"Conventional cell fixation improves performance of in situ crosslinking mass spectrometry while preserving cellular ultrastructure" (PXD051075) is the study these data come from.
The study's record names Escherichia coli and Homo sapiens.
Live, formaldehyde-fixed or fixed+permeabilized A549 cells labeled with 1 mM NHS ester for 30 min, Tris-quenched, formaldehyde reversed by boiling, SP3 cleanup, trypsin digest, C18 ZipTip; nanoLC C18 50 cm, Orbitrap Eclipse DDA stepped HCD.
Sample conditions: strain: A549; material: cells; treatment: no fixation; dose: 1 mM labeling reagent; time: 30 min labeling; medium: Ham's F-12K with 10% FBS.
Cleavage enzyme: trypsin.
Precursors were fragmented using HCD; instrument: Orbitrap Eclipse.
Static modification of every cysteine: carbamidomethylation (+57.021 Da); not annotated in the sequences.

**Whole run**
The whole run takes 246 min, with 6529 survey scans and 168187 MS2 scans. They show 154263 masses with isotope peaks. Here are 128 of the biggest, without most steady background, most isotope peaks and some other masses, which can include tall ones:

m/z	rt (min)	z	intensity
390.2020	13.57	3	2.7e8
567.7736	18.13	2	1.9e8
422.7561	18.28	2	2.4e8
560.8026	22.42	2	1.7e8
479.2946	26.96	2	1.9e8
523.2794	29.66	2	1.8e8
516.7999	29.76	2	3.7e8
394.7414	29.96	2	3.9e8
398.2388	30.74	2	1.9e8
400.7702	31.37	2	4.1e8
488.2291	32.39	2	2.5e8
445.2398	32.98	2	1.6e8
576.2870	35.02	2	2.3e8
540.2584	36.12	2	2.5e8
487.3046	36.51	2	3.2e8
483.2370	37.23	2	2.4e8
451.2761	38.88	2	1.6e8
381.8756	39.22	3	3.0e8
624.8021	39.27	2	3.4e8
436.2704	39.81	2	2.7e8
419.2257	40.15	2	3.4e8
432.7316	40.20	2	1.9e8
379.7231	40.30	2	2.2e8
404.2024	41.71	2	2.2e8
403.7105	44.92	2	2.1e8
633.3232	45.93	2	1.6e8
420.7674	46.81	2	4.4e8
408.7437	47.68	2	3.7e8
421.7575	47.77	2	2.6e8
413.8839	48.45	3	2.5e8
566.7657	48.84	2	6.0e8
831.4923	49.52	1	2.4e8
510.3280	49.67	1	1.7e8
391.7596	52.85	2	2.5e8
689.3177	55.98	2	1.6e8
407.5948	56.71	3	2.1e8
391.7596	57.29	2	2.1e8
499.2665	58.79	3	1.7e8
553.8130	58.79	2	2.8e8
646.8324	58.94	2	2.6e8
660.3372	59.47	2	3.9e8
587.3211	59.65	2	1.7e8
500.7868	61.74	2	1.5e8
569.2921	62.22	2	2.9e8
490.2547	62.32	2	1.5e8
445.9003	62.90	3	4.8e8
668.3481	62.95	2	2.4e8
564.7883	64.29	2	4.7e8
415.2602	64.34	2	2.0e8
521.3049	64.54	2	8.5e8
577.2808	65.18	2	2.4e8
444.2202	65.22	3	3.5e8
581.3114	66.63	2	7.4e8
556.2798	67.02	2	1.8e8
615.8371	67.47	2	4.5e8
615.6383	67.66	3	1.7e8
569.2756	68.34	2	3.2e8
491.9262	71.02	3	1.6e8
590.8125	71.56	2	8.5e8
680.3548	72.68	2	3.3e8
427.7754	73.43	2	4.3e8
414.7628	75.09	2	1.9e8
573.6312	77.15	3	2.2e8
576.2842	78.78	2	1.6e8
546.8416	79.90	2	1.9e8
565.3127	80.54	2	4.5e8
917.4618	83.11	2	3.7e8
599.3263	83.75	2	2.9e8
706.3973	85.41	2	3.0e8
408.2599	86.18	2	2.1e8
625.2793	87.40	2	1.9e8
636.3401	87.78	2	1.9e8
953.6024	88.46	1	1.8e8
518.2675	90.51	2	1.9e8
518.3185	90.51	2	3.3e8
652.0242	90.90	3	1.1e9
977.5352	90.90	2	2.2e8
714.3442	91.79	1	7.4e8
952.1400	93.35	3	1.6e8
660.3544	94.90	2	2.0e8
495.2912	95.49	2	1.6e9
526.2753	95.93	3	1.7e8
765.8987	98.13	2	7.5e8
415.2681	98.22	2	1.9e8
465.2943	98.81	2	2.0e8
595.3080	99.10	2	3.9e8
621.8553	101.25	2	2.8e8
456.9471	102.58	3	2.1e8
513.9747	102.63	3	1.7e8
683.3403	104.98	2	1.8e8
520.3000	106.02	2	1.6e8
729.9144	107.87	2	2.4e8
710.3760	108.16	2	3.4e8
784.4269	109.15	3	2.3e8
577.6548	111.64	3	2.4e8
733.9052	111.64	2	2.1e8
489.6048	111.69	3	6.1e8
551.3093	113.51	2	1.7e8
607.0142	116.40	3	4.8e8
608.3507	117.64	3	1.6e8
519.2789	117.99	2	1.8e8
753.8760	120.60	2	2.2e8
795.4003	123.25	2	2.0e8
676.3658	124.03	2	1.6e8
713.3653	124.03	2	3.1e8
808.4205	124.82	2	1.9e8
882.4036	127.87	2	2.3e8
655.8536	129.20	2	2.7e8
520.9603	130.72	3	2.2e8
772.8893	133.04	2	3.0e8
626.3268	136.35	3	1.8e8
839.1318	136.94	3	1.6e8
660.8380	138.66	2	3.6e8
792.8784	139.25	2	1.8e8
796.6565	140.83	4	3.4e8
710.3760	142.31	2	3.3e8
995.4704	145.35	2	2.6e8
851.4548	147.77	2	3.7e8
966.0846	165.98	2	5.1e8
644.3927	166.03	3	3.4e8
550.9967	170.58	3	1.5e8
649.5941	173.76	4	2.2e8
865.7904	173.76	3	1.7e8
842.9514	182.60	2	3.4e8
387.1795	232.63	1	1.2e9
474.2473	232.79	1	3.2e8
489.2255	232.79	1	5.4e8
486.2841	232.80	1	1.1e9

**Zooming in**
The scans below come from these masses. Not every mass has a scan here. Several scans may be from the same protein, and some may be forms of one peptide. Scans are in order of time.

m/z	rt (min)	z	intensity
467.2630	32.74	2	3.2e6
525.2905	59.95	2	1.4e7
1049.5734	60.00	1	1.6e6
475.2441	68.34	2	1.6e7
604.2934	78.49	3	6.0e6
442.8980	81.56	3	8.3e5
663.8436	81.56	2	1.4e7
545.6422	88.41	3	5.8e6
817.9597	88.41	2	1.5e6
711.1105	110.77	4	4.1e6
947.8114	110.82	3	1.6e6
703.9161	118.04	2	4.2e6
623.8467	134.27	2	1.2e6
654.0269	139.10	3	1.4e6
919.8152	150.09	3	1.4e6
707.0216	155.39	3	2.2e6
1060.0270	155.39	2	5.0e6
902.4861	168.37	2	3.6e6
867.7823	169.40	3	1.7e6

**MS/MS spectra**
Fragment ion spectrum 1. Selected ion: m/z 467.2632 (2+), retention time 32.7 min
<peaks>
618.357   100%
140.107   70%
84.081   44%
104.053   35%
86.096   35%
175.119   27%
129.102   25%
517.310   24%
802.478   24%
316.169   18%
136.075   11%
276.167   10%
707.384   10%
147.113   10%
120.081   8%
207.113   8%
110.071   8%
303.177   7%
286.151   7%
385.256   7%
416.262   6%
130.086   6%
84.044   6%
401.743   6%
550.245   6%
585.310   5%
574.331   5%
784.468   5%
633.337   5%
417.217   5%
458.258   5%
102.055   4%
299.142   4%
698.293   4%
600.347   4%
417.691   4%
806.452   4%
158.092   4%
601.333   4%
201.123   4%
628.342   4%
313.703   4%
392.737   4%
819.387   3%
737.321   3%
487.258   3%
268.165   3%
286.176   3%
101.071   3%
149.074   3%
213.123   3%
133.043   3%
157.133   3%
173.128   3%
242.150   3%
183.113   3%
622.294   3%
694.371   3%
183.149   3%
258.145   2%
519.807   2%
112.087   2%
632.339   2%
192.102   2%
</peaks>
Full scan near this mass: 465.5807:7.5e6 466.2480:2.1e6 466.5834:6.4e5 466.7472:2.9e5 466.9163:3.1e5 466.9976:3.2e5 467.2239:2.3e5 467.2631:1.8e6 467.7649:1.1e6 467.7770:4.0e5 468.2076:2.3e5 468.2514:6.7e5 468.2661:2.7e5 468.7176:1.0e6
Marked peaks: y1 +R at 175.119, y2 +Q at 303.177, y3 +I at 416.262, y4 +T at 517.310, y5 +T at 618.357, y6 +K(+56.03) at 802.478, y6(2+) at 401.743, b2 +MK(+56.03) at 316.169, b3 +T at 417.217, y1-NH3 at 158.092, y2-NH3 at 286.151, y5-H2O at 600.347, y5-NH3 at 601.333, y6-H2O at 784.468, y6-H2O(2+) at 392.737, b2-NH3 at 299.142, parent-H2O(2+) at 458.258, int IQ at 242.150, int K(+56.03)T-H2O at 268.165, int K(+56.03)T at 286.176, imm. Q-NH3 at 84.044, imm. L/I at 86.096, imm. Q at 101.071, imm. M at 104.053, imm. R-NH3 at 112.087
Likeliest peptide: MK(+56.03)TTIQR
Confidence: 90%
Protein: ATP-dependent 6-phosphofructokinase, platelet type (PFKP, Q01813)

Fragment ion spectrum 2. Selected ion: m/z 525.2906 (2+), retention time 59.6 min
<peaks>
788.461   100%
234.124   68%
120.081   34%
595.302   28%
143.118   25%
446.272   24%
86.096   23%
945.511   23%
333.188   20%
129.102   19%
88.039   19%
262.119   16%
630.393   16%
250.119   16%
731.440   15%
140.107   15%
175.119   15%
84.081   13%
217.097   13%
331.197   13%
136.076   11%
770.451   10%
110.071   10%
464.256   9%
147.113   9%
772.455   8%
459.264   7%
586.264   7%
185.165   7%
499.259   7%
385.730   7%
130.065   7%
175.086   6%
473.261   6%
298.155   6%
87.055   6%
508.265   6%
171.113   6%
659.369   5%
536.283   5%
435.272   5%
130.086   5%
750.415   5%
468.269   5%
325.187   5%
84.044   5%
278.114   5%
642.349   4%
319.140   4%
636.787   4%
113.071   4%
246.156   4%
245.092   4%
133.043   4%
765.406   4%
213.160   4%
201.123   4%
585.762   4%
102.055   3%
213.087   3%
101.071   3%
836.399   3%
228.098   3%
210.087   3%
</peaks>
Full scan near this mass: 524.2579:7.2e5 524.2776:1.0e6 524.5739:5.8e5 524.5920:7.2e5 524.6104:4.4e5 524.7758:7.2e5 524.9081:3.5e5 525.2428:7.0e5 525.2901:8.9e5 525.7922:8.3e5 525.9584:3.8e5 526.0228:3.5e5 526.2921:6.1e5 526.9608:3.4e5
Marked peaks: y1 +R at 175.119, y2 +A at 246.156, y3 +S at 333.188, y4 +I at 446.272, y5 +K(+56.03) at 630.393, y6 +T at 731.440, y7 +G at 788.461, y8(2+) +F at 468.269, b2 +NF at 262.119, b3 +G at 319.140, y7-H2O at 770.451, y7-H2O(2+) at 385.730, y8-H2O(2+) at 459.264, b2-NH3 at 245.092, a1 at 87.055, a2 at 234.124, int IS at 201.123, imm. L/I at 86.096, imm. F at 120.081
Likeliest peptide: NFGTK(+56.03)ISAR
Confidence: 90%
Protein: ATP-dependent 6-phosphofructokinase, platelet type (PFKP, Q01813)

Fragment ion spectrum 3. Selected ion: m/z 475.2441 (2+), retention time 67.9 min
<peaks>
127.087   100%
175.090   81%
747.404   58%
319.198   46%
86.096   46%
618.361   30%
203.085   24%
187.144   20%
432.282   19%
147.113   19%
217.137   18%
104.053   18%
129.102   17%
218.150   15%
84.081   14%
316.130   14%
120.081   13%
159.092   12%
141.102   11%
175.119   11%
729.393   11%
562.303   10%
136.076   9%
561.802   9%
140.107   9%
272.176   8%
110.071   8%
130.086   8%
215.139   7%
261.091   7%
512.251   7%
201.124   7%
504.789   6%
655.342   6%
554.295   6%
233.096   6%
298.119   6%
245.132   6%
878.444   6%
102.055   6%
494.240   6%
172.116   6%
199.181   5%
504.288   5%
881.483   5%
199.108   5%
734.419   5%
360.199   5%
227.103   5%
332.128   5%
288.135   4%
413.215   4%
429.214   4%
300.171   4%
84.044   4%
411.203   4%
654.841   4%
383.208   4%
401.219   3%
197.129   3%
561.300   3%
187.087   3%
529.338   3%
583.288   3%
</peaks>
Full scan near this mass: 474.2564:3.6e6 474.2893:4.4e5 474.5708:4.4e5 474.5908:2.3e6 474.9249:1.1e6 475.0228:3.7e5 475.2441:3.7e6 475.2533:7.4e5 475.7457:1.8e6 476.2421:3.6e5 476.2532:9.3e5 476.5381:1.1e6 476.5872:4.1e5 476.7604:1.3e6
Marked peaks: y1 +K at 147.113, y2 +A at 218.150, y3 +T at 319.198, y4 +I at 432.282, y5 +W at 618.361, y6 +E at 747.404, y7 +M at 878.444, b2 +AM at 203.085, b3 +E at 332.128, y1-H2O at 129.102, y1-NH3 at 130.086, y2-NH3 at 201.124, y6-H2O at 729.393, a2 at 175.090, int IT-CO at 187.144, int IT-H2O at 197.129, int IT at 215.139, int ME-CO at 233.096, int ME at 261.091, int WI-CO at 272.176, int EW-CO at 288.135, int EW-H2O at 298.119, int WI at 300.171, int EW at 316.130, int WIT-H2O at 383.208, int WIT at 401.219, int EWI-H2O at 411.203, int EWI at 429.214, imm. E-H2O at 84.044, imm. K-NH3 at 84.081, imm. L/I at 86.096, imm. E at 102.055, imm. M at 104.053, imm. W at 159.092
Likeliest peptide: AMEWITAK
Confidence: 99%
Protein: ATP-dependent 6-phosphofructokinase, platelet type (PFKP, Q01813)

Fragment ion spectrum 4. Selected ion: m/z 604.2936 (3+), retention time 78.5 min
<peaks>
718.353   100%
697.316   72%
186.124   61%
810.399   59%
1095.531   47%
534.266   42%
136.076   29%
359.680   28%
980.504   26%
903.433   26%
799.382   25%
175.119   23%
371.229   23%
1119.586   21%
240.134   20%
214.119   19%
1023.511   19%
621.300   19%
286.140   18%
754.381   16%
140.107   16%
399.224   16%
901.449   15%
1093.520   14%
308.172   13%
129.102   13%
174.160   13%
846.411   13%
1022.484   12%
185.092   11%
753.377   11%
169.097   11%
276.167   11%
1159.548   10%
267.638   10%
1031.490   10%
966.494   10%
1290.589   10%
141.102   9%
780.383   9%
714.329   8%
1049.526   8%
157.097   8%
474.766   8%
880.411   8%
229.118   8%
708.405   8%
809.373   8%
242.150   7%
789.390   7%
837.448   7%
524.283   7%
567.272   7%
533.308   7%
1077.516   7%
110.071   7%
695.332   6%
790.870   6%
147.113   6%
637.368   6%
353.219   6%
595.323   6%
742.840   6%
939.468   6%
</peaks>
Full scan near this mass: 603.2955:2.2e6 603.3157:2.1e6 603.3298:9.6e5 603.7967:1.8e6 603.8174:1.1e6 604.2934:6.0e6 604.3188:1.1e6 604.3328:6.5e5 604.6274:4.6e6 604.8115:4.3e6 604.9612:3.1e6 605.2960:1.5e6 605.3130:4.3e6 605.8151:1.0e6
Marked peaks: y1 +R at 175.119, y4 +PFD at 534.266, y4(2+) at 267.638, y5 +S at 621.300, y6 +P at 718.353, y6(2+) at 359.680, y7 +A at 789.390, y8 +G at 846.411, y9 +G at 903.433, y10 +Q at 1031.490, y11 +Q at 1159.548, y12 +M at 1290.589, y13(2+) +H at 714.329, y14(2+) +G at 742.840, y15(2+) +L at 799.382, b2 +NV at 214.119, b7 at 780.383, b10 +QGG at 1022.484, b11 +A at 1093.520, y15-NH3(2+) at 790.870, a2 at 186.124, int AP-CO at 141.102, int PS-CO at 157.097, int AP at 169.097, int PS at 185.092, int LGH at 308.172, imm. H at 110.071
Likeliest peptide: NVLGHMQQGGAPSPFDR
Confidence: 99%
Protein: ATP-dependent 6-phosphofructokinase, platelet type (PFKP, Q01813)

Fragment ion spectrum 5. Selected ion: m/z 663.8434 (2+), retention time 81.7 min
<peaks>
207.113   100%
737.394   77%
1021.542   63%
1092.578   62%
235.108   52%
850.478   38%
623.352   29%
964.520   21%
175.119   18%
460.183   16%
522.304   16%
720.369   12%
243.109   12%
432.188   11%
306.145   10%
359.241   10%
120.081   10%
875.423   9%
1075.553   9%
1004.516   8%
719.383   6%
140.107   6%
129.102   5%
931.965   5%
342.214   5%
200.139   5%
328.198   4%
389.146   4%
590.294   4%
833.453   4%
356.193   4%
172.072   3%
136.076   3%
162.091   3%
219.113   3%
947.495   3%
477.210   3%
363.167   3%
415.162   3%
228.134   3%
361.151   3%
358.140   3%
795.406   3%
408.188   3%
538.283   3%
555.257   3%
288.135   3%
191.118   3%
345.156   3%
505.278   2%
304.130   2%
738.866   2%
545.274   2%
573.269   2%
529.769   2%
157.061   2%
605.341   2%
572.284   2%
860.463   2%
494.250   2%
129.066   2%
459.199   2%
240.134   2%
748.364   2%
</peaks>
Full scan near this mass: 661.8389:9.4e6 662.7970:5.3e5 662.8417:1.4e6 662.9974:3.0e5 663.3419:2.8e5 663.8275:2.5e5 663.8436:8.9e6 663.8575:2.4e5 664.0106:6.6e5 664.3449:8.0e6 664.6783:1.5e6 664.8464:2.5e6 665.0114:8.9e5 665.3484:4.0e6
Marked peaks: y1 +R at 175.119, y2 +K(+56.03) at 359.241, y3 +Y at 522.304, y4 +T at 623.352, y5 +N at 737.394, y6 +L at 850.478, y7 +N at 964.520, y8 +G at 1021.542, y9 +A at 1092.578, b2 +SF at 235.108, b3 +A at 306.145, b4 +G at 363.167, b5 +N at 477.210, b6 +L at 590.294, y2-NH3 at 342.214, y3-NH3 at 505.278, y4-H2O at 605.341, y5-H2O at 719.383, y5-NH3 at 720.369, y6-NH3 at 833.453, y7-NH3 at 947.495, y8-NH3 at 1004.516, y9-NH3 at 1075.553, y9-NH3(2+) at 538.283, b3-H2O at 288.135, b4-H2O at 345.156, b5-H2O at 459.199, b5-NH3 at 460.183, b6-H2O at 572.284, b6-NH3 at 573.269, a2 at 207.113, int AG at 129.066, int GN at 172.072, int FA-CO at 191.118, int NL-CO at 200.139, int FA at 219.113, int NL at 228.134, int AGN at 243.109, int AGNL at 356.193, imm. F at 120.081, imm. Y at 136.076
Likeliest peptide: SFAGNLNTYK(+56.03)R
Confidence: 90%
Protein: ATP-dependent 6-phosphofructokinase, platelet type (PFKP, Q01813)

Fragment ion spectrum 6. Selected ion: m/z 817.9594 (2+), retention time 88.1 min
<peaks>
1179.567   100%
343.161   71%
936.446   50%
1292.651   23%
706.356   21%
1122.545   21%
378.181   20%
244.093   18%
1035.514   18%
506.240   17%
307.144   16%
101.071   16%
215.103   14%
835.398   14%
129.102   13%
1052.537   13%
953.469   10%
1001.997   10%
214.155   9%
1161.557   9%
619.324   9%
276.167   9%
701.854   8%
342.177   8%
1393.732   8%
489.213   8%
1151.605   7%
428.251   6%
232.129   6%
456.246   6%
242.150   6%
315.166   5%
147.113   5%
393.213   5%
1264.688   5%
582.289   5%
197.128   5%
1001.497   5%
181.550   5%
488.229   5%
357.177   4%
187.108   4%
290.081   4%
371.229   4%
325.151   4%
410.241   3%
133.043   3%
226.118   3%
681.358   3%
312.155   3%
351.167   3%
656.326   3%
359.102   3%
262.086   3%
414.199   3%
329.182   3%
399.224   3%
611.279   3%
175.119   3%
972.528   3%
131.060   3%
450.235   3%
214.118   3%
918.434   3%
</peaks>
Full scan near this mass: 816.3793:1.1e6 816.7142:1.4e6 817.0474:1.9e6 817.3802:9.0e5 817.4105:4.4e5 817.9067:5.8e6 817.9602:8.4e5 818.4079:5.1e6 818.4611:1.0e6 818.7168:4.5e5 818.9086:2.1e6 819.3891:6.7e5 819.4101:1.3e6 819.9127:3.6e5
Marked peaks: y1 +R at 175.119, y2 +T at 276.167, y5 +GYD at 611.279, y8 +TQL at 953.469, y9 +V at 1052.537, y10 +V at 1151.605, y11 +L at 1264.688, y12 +E at 1393.732, b3 +IKE at 371.229, y6-H2O at 706.356, y7-NH3 at 835.398, y8-NH3 at 936.446, y9-NH3 at 1035.514, int VTQ at 329.182, int VVTQ at 428.251, imm. Q at 101.071
Likeliest peptide: IKELVVTQLGYDTR
Confidence: 98%
Protein: ATP-dependent 6-phosphofructokinase, platelet type (PFKP, Q01813)

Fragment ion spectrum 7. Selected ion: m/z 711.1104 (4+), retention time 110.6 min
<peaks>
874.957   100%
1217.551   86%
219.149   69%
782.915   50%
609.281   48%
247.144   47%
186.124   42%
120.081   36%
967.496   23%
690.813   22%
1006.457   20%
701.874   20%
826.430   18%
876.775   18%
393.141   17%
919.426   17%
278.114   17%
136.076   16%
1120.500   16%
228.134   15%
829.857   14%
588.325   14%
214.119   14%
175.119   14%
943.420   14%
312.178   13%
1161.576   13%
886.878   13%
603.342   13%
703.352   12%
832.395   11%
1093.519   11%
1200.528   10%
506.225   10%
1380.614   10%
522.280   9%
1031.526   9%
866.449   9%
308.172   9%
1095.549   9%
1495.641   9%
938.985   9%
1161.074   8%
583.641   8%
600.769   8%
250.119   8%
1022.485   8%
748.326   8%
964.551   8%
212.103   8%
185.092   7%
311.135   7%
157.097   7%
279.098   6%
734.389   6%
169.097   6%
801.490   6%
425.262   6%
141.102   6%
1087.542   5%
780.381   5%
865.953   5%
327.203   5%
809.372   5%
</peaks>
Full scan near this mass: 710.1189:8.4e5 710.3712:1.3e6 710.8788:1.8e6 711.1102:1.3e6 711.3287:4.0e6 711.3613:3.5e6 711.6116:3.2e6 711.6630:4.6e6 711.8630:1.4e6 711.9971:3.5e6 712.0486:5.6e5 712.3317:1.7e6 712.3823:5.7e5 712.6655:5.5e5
Compared with scan 4, this peptide measures about 1030.55 Da heavier. The peaks in common include that scan's b2, b7, b10, b11 and y1. Moved by the same mass, divided by the ion's charge: scan 4's y4(2+) to 782.915 (y13(2+) here), y6(2+) to 874.957 (y15(2+) here).
Marked peaks: y1 +R at 175.119, y10(2+) at 603.342, y12(2+) +FD at 734.389, y13(2+) +P at 782.915, y13(3+) at 522.280, y14(2+) +S at 826.430, y15(2+) +P at 874.957, y15(3+) at 583.641, y17(2+) +GA at 938.985, y18(2+) +G at 967.496, y19(2+) +Q at 1031.526, y20(2+) +Q at 1095.549, y21(2+) +M at 1161.074, y24(3+) +LGH at 876.775, b2 +NV at 214.119, b3 +L at 327.203, b7 at 780.381, b10 +QGG at 1022.485, b11 +A at 1093.519, y15-H2O(2+) at 865.953, y15-NH3(2+) at 866.449, a2 at 186.124, int LGH at 308.172, imm. F at 120.081, y21(2+) iso1 at 1161.576
Likeliest peptide: NVLGHMQQGGAPSPFDRNFGTK(+56.03)ISAR
Confidence: 55%
Could also be: anything else (45%)
Protein: ATP-dependent 6-phosphofructokinase, platelet type (PFKP, Q01813), if the peptide is right

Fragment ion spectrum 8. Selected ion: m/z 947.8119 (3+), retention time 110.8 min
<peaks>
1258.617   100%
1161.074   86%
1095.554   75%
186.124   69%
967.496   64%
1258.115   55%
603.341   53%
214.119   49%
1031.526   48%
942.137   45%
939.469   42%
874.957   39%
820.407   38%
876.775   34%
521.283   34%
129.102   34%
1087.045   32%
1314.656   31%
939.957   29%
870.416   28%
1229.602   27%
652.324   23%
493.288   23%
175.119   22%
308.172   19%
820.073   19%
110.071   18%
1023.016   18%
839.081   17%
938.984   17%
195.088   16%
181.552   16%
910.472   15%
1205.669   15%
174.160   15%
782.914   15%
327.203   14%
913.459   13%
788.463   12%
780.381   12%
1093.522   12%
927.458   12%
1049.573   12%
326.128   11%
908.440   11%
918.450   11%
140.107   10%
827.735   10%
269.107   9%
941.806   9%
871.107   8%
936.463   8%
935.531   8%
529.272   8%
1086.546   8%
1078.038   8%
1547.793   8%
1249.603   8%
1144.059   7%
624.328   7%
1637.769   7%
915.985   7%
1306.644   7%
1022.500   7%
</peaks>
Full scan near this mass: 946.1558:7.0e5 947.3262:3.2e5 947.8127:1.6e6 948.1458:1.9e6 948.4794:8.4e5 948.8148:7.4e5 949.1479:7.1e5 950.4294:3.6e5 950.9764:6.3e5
Against scan 4, the neutral mass is about 1030.55 Da heavier. Shared peaks include scan 4's b2, b7, b11 and y1. Shifted by that mass, divided by the ion's charge: that scan's y4(2+) to 782.914 (y13(2+) here), y6(2+) to 874.957 (y15(2+) here), y13(2+) to 1229.602 (y22(2+) here), y14(2+) to 1258.115 (y23(2+) here), y15(2+) to 1314.656 (y24(2+) here).
Marked peaks: y1 +R at 175.119, y7 at 788.463, y8 +F at 935.531, y9 +N at 1049.573, y10 +R at 1205.669, y10(2+) at 603.341, y13(2+) +PFD at 782.914, y15(2+) +PS at 874.957, y16(2+) +A at 910.472, y17(2+) +G at 938.984, y18(2+) +G at 967.496, y19(2+) +Q at 1031.526, y20(2+) +Q at 1095.554, y21(2+) +M at 1161.074, y22(2+) +H at 1229.602, y23(2+) +G at 1258.115, y23(3+) at 839.081, y24(2+) +L at 1314.656, y24(3+) at 876.775, b2 +NV at 214.119, b3 +L at 327.203, b5 +GH at 521.283, b6 +M at 652.324, b7 +Q at 780.381, b8 +Q at 908.440, b11 +GGA at 1093.522, y13-NH3 at 1547.793, y19-NH3(2+) at 1023.016, y20-H2O(2+) at 1086.546, y20-NH3(2+) at 1087.045, y23-NH3(2+) at 1249.603, a2 at 186.124, a5 at 493.288, a6 at 624.328, parent-H2O(3+) at 941.806, parent-NH3(3+) at 942.137, int GH at 195.088, int HM at 269.107, int LGH at 308.172, int GHM at 326.128, imm. H at 110.071, y23(2+) iso1 at 1258.617
Likeliest peptide: NVLGHMQQGGAPSPFDRNFGTK(+56.03)ISAR
Confidence: 90%
Protein: ATP-dependent 6-phosphofructokinase, platelet type (PFKP, Q01813)

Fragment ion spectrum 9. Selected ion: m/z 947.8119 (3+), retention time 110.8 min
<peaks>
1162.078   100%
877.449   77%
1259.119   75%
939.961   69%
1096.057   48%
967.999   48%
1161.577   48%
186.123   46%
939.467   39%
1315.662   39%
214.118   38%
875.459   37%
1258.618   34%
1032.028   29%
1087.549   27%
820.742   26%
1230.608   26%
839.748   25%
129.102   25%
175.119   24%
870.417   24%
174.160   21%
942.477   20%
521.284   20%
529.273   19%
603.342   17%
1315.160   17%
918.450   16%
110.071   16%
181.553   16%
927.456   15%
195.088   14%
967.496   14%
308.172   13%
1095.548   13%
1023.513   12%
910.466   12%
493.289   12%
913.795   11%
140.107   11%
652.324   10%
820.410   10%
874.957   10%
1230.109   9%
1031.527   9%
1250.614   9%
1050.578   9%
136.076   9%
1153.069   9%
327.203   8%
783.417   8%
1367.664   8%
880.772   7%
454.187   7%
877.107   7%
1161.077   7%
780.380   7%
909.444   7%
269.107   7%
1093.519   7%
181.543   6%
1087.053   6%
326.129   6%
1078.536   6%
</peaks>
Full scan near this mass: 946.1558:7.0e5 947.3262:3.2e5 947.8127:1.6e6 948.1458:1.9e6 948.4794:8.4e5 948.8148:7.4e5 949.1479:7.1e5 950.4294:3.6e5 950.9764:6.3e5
Same neutral mass and time as scan 8, whose b11, y10(2+), y15(2+), y16(2+), y18(2+), y19(2+), y20(2+) and y21(2+) recur. So this is probably the same peptide, though this scan can't settle it alone.
Marked peaks: -
Likeliest peptide: none found

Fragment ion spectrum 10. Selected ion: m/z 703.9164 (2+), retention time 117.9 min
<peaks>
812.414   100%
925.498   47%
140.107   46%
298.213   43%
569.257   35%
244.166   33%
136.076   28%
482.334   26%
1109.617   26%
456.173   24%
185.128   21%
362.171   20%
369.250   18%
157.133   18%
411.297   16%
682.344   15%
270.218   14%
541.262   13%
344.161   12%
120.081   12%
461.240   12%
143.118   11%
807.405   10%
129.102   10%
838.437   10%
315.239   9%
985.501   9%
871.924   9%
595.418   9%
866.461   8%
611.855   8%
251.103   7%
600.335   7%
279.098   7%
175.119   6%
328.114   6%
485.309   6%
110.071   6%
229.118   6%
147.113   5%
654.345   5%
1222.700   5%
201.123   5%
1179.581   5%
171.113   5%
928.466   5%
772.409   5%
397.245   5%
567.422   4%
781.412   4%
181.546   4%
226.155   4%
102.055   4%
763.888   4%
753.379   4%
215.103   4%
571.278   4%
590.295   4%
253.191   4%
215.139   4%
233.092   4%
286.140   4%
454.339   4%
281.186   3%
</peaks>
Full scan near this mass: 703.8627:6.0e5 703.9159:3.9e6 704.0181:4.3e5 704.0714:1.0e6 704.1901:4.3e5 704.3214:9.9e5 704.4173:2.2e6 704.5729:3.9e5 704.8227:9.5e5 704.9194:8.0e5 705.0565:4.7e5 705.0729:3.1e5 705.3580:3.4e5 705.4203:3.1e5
Marked peaks: y1 +K at 147.113, y2 +P at 244.166, y4 +QI at 485.309, y5 +D at 600.335, y7 +PD at 812.414, y8 +L at 925.498, y9 +K(+56.03) at 1109.617, y10 +I at 1222.700, y10(2+) at 611.855, b2 +LA at 185.128, b3 +I at 298.213, b4 +K(+56.03) at 482.334, b5 +L at 595.418, y1-H2O at 129.102, y2-H2O at 226.155, a2 at 157.133, a3 at 270.218, a4 at 454.339, a5 at 567.422, int PDD at 328.114, int AIK(+56.03) at 369.250, int IK(+56.03)L at 411.297, int PDDQ at 456.173, int PDDQI at 569.257
Likeliest peptide: LAIK(+56.03)LPDDQIPK
Confidence: 90%
Protein: ATP-dependent 6-phosphofructokinase, platelet type (PFKP, Q01813)

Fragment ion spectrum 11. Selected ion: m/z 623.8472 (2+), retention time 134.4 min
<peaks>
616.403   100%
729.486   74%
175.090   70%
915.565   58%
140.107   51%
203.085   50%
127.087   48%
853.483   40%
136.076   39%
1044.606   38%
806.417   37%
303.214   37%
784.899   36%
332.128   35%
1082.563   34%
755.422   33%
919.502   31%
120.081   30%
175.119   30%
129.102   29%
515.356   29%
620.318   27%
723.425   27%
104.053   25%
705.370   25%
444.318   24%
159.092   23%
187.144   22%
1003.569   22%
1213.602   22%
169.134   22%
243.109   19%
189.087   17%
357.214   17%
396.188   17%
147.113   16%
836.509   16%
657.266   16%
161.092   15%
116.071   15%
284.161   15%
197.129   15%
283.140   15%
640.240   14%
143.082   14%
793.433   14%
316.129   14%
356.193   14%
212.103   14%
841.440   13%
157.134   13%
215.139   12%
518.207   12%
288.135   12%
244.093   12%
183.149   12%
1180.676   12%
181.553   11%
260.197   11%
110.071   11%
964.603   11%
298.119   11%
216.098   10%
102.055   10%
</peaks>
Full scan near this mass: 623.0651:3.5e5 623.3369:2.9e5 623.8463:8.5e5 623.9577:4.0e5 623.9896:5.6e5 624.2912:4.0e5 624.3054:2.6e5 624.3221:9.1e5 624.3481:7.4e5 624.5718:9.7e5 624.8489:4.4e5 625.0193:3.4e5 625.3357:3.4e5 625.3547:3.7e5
Relative to scan 3, the neutral mass is about 297.21 Da heavier. Shared peaks include scan 3's b2, b3 and y1. Shifted by that mass: that scan's y2 to 515.356 (y4 here), y3 to 616.403 (y5 here), y4 to 729.486 (y6 here), y5 to 915.565 (y7 here), y6 to 1044.606 (y8 here).
Marked peaks: y1 +K at 147.113, y2 +L at 260.197, y3 +K(+56.03) at 444.318, y4 +A at 515.356, y5 +T at 616.403, y6 +I at 729.486, y7 +W at 915.565, y8 +E at 1044.606, b2 +AM at 203.085, b3 +E at 332.128, b4 +W at 518.207, y1-H2O at 129.102, b9-H2O at 1082.563, a2 at 175.090, int TAK(+56.03) at 357.214, imm. E at 102.055, imm. M at 104.053, imm. W at 159.092
Likeliest peptide: AMEWITAK(+56.03)LK
Confidence: 90%
Protein: ATP-dependent 6-phosphofructokinase, platelet type (PFKP, Q01813)

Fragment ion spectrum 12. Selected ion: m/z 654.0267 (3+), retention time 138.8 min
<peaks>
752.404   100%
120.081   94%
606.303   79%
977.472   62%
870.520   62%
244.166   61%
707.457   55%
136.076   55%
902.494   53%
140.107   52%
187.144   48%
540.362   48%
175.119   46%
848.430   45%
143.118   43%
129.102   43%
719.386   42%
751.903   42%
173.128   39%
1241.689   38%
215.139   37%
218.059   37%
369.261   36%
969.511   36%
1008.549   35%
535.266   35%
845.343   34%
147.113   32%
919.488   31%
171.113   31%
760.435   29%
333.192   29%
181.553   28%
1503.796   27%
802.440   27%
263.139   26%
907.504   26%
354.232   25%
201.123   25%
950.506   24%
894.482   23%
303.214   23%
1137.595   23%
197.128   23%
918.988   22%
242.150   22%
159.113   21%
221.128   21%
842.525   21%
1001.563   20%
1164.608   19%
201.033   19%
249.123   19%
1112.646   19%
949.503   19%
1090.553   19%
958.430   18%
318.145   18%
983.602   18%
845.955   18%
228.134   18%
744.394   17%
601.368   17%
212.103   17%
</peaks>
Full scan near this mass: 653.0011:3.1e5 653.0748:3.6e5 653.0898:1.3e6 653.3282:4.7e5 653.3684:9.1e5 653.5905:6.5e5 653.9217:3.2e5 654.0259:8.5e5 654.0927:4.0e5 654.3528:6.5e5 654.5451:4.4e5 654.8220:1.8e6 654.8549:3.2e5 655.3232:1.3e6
Marked peaks: y1 +R at 175.119, y4 +TQM at 535.266, y5 +A at 606.303, y6 +I at 719.386, y7 +E at 848.430, y8 +E at 977.472, y9 +L at 1090.553, y15(2+) at 902.494, b3 +RVL at 369.261, b6 +PGK(+56.03) at 707.457, b6(2+) at 354.232, b7 +Y at 870.520, b8 +L at 983.602, b9 +E at 1112.646, b10 +E at 1241.689, b2-NH3(2+) at 120.081, a7 at 842.525, int PGK(+56.03)YLE at 744.394, imm. Y at 136.076
Likeliest peptide: RVLPGK(+56.03)YLEEIATQMR
Confidence: 90%
Protein: ATP-dependent 6-phosphofructokinase, platelet type (PFKP, Q01813)

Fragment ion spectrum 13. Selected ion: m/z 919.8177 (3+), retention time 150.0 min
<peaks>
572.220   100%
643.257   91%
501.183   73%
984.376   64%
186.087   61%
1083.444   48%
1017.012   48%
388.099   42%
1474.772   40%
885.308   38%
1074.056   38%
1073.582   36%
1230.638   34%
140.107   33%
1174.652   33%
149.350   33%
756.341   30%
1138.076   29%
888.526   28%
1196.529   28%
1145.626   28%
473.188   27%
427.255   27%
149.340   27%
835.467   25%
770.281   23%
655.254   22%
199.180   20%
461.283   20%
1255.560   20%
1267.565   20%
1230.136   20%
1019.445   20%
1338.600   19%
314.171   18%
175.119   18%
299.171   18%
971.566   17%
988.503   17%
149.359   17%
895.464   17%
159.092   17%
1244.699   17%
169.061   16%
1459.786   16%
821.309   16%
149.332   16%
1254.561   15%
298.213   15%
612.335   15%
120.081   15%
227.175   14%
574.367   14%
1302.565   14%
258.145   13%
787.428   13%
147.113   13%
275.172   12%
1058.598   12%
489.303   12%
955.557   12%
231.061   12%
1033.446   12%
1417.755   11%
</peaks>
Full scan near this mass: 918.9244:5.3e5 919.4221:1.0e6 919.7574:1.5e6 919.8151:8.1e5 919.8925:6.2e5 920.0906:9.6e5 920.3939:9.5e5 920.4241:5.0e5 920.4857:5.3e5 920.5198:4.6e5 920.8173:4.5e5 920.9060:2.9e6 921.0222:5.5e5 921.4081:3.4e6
Marked peaks: y1 +R at 175.119, y4 +GTK at 461.283, y5 +L at 574.367, y9 at 888.526, y12 +TGQ at 1174.652, y14 +GW at 1417.755, y15 +G at 1474.772, y16(2+) +V at 787.428, y18(2+) +TD at 895.464, y19(2+) +W at 988.503, y20(2+) +G at 1017.012, y22(2+) +EI at 1138.076, y23(2+) +K(+56.03) at 1230.136, b2 +GQ at 186.087, b3 +I at 299.171, b5 +K(+56.03)E at 612.335, b2-NH3 at 169.061, int GSI at 258.145, int IK(+56.03)E at 427.255, imm. W at 159.092, y23(2+) iso1 at 1230.638
Likeliest peptide: GQIK(+56.03)EIGWTDVGGWTGQGGSILGTKR
Confidence: 90%
Protein: ATP-dependent 6-phosphofructokinase, platelet type (PFKP, Q01813)

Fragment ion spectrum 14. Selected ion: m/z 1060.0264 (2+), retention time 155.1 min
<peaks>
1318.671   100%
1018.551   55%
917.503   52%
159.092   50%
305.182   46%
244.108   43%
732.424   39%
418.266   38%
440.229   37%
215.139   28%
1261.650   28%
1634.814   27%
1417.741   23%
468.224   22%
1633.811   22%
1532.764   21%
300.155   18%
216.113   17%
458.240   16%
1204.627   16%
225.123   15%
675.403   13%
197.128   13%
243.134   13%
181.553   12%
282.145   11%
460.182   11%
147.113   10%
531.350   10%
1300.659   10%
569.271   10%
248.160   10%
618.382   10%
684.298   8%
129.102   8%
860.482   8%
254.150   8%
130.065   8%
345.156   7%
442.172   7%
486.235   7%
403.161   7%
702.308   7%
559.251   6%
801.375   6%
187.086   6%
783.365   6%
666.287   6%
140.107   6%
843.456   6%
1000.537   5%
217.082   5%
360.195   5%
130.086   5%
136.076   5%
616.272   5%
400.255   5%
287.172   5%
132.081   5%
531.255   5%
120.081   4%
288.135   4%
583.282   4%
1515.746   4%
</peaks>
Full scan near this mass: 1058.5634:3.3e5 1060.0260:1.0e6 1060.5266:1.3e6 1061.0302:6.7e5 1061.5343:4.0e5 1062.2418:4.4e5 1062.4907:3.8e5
Marked peaks: y1 +K at 147.113, y2 +T at 248.160, y3 +G at 305.182, y4 +L at 418.266, y5 +I at 531.350, y6 +S at 618.382, y7 +G at 675.403, y8 +G at 732.424, y9 +Q at 860.482, y10 +G at 917.503, y11 +T at 1018.551, y12 +W at 1204.627, y13 +G at 1261.650, y14 +G at 1318.671, y15 +V at 1417.741, y16 +D at 1532.764, y17 +T at 1633.811, b2 +EI at 243.134, b3 +G at 300.155, b4 +W at 486.235, b6 +TD at 702.308, b7 +V at 801.375, y1-H2O at 129.102, y1-NH3 at 130.086, y3-H2O at 287.172, y4-H2O at 400.255, y9-NH3 at 843.456, y11-H2O at 1000.537, y14-H2O at 1300.659, y16-NH3 at 1515.746, b2-H2O at 225.123, b3-H2O at 282.145, b4-H2O at 468.224, b5-H2O at 569.271, b6-H2O at 684.298, b7-H2O at 783.365, a2 at 215.139, a4 at 458.240, int GW-CO at 216.113, int TD at 217.082, int GW at 244.108, int WT at 288.135, int GWT at 345.156, int WTD at 403.161, int GWTD at 460.182, imm. W at 159.092, y17 iso1 at 1634.814
Likeliest peptide: EIGWTDVGGWTGQGGSILGTK
Confidence: 99%
Protein: ATP-dependent 6-phosphofructokinase, platelet type (PFKP, Q01813)

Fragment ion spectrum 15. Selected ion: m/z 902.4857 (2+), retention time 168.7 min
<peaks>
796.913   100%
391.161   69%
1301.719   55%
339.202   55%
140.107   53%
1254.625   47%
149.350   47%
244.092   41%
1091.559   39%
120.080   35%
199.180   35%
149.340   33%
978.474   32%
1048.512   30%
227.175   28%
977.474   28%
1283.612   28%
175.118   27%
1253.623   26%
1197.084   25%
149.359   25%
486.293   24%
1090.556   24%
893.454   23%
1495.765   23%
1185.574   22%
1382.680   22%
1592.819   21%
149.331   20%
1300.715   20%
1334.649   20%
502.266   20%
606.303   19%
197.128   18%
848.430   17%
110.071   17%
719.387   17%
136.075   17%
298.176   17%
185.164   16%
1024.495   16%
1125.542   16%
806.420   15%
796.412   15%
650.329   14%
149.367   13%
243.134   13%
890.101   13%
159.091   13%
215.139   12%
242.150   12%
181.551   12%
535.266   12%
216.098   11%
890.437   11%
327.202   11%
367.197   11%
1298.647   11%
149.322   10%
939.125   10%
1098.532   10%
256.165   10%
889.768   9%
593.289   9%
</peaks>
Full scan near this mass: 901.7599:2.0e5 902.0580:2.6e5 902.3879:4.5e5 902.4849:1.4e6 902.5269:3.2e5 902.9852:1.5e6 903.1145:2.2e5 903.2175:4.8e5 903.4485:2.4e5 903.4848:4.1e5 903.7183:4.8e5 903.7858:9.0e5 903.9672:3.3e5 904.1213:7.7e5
Relative to scan 12, the neutral mass is about 156.10 Da lighter. Shared peaks include scan 12's y1, y4, y5, y6, y7, y8 and y9.
Marked peaks: y1 +R at 175.118, y4 +TQM at 535.266, y5 +A at 606.303, y6 +I at 719.387, y7 +E at 848.430, y8 +E at 977.474, y9 +L at 1090.556, y10 +Y at 1253.623, y13(2+) +PGK(+56.03) at 796.412, b14-H2O(2+) at 806.420, a2 at 185.164, imm. Y at 136.075, y8 iso1 at 978.474
Likeliest peptide: VLPGK(+56.03)YLEEIATQMR
Confidence: 90%
Protein: ATP-dependent 6-phosphofructokinase, platelet type (PFKP, Q01813)

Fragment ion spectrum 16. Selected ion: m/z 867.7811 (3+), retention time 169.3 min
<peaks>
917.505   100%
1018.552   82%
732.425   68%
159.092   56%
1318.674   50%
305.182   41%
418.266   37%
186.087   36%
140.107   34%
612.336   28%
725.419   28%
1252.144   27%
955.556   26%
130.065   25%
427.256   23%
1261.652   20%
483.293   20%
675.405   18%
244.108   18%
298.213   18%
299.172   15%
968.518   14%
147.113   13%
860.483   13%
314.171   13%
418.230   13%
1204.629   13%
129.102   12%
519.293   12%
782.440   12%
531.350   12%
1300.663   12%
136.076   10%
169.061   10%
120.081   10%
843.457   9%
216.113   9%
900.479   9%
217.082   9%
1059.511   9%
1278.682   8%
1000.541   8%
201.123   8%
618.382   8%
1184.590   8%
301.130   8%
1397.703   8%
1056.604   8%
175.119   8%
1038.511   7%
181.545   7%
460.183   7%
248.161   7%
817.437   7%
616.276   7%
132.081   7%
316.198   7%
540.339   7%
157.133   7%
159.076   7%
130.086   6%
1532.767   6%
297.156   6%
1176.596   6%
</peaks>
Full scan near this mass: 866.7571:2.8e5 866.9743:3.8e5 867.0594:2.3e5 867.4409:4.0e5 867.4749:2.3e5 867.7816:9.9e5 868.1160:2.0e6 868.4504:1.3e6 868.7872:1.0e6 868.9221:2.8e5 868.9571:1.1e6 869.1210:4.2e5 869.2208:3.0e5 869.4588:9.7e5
Relative to scan 13, the neutral mass is about 156.11 Da lighter. Shared peaks include scan 13's b2, b3 and b5. Shifted by that mass: scan 13's y4 to 305.182 (y3 here), y5 to 418.266 (y4 here), y9 to 732.425 (y8 here), y12 to 1018.552 (y11 here), y14 to 1261.652 (y13 here).
Marked peaks: y1 +K at 147.113, y2 +T at 248.161, y3 +G at 305.182, y4 +L at 418.266, y5 +I at 531.350, y6 +S at 618.382, y7 +G at 675.405, y8 +G at 732.425, y9 +Q at 860.483, y10 +G at 917.505, y11 +T at 1018.552, y12 +W at 1204.629, y13 +G at 1261.652, y14 +G at 1318.674, y16 +DV at 1532.767, b2 +GQ at 186.087, b3 +I at 299.172, b4 +K(+56.03) at 483.293, b5 +E at 612.336, b6 +I at 725.419, b7 +G at 782.440, b8 +W at 968.518, b10 +TD at 1184.590, b13 +VGG at 1397.703, y1-H2O at 129.102, y1-NH3 at 130.086, y4-NH3(2+) at 201.123, y9-NH3 at 843.457, y10-NH3 at 900.479, y11-H2O at 1000.541, y14-H2O at 1300.663, b2-NH3 at 169.061, int TG at 159.076, int GW-CO at 216.113, int TD at 217.082, int GW at 244.108, int IK(+56.03) at 298.213, int GGW at 301.130, int K(+56.03)E at 314.171, int IK(+56.03)E at 427.256, int GWTD at 460.183, int IK(+56.03)EI at 540.339, imm. W at 159.092
Likeliest peptide: GQIK(+56.03)EIGWTDVGGWTGQGGSILGTK
Confidence: 90%
Protein: ATP-dependent 6-phosphofructokinase, platelet type (PFKP, Q01813)

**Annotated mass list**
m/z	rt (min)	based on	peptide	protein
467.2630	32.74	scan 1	MK(+56.03)TTIQR	PFKP
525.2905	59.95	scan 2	NFGTK(+56.03)ISAR	PFKP
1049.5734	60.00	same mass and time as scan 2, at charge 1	NFGTK(+56.03)ISAR	PFKP
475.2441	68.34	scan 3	AMEWITAK	PFKP
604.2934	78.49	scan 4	NVLGHMQQGGAPSPFDR	PFKP
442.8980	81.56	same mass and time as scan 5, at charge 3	SFAGNLNTYK(+56.03)R	PFKP
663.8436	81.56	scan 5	SFAGNLNTYK(+56.03)R	PFKP
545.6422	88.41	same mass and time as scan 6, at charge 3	IKELVVTQLGYDTR	PFKP
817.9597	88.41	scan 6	IKELVVTQLGYDTR	PFKP
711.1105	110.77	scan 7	NVLGHMQQGGAPSPFDRNFGTK(+56.03)ISAR (uncertain)	PFKP, if the peptide is right
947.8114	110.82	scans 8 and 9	NVLGHMQQGGAPSPFDRNFGTK(+56.03)ISAR	PFKP
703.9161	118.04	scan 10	LAIK(+56.03)LPDDQIPK	PFKP
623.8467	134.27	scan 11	AMEWITAK(+56.03)LK	PFKP
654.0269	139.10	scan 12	RVLPGK(+56.03)YLEEIATQMR	PFKP
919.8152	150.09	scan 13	GQIK(+56.03)EIGWTDVGGWTGQGGSILGTKR	PFKP
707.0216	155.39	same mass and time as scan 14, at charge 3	EIGWTDVGGWTGQGGSILGTK	PFKP
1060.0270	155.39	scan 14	EIGWTDVGGWTGQGGSILGTK	PFKP
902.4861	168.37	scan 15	VLPGK(+56.03)YLEEIATQMR	PFKP
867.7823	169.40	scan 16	GQIK(+56.03)EIGWTDVGGWTGQGGSILGTK	PFKP

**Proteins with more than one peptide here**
- Scans 1, 2, 3, 4, 5, 6, 8, 10, 11, 12, 13, 14, 15 and 16: 14 peptides of ATP-dependent 6-phosphofructokinase, platelet type (PFKP, Q01813). These scans cover residues 288-301, 386-408, 456-496, 626-632 and 667-702 of its 784 residues. Scan 7 may belong here too.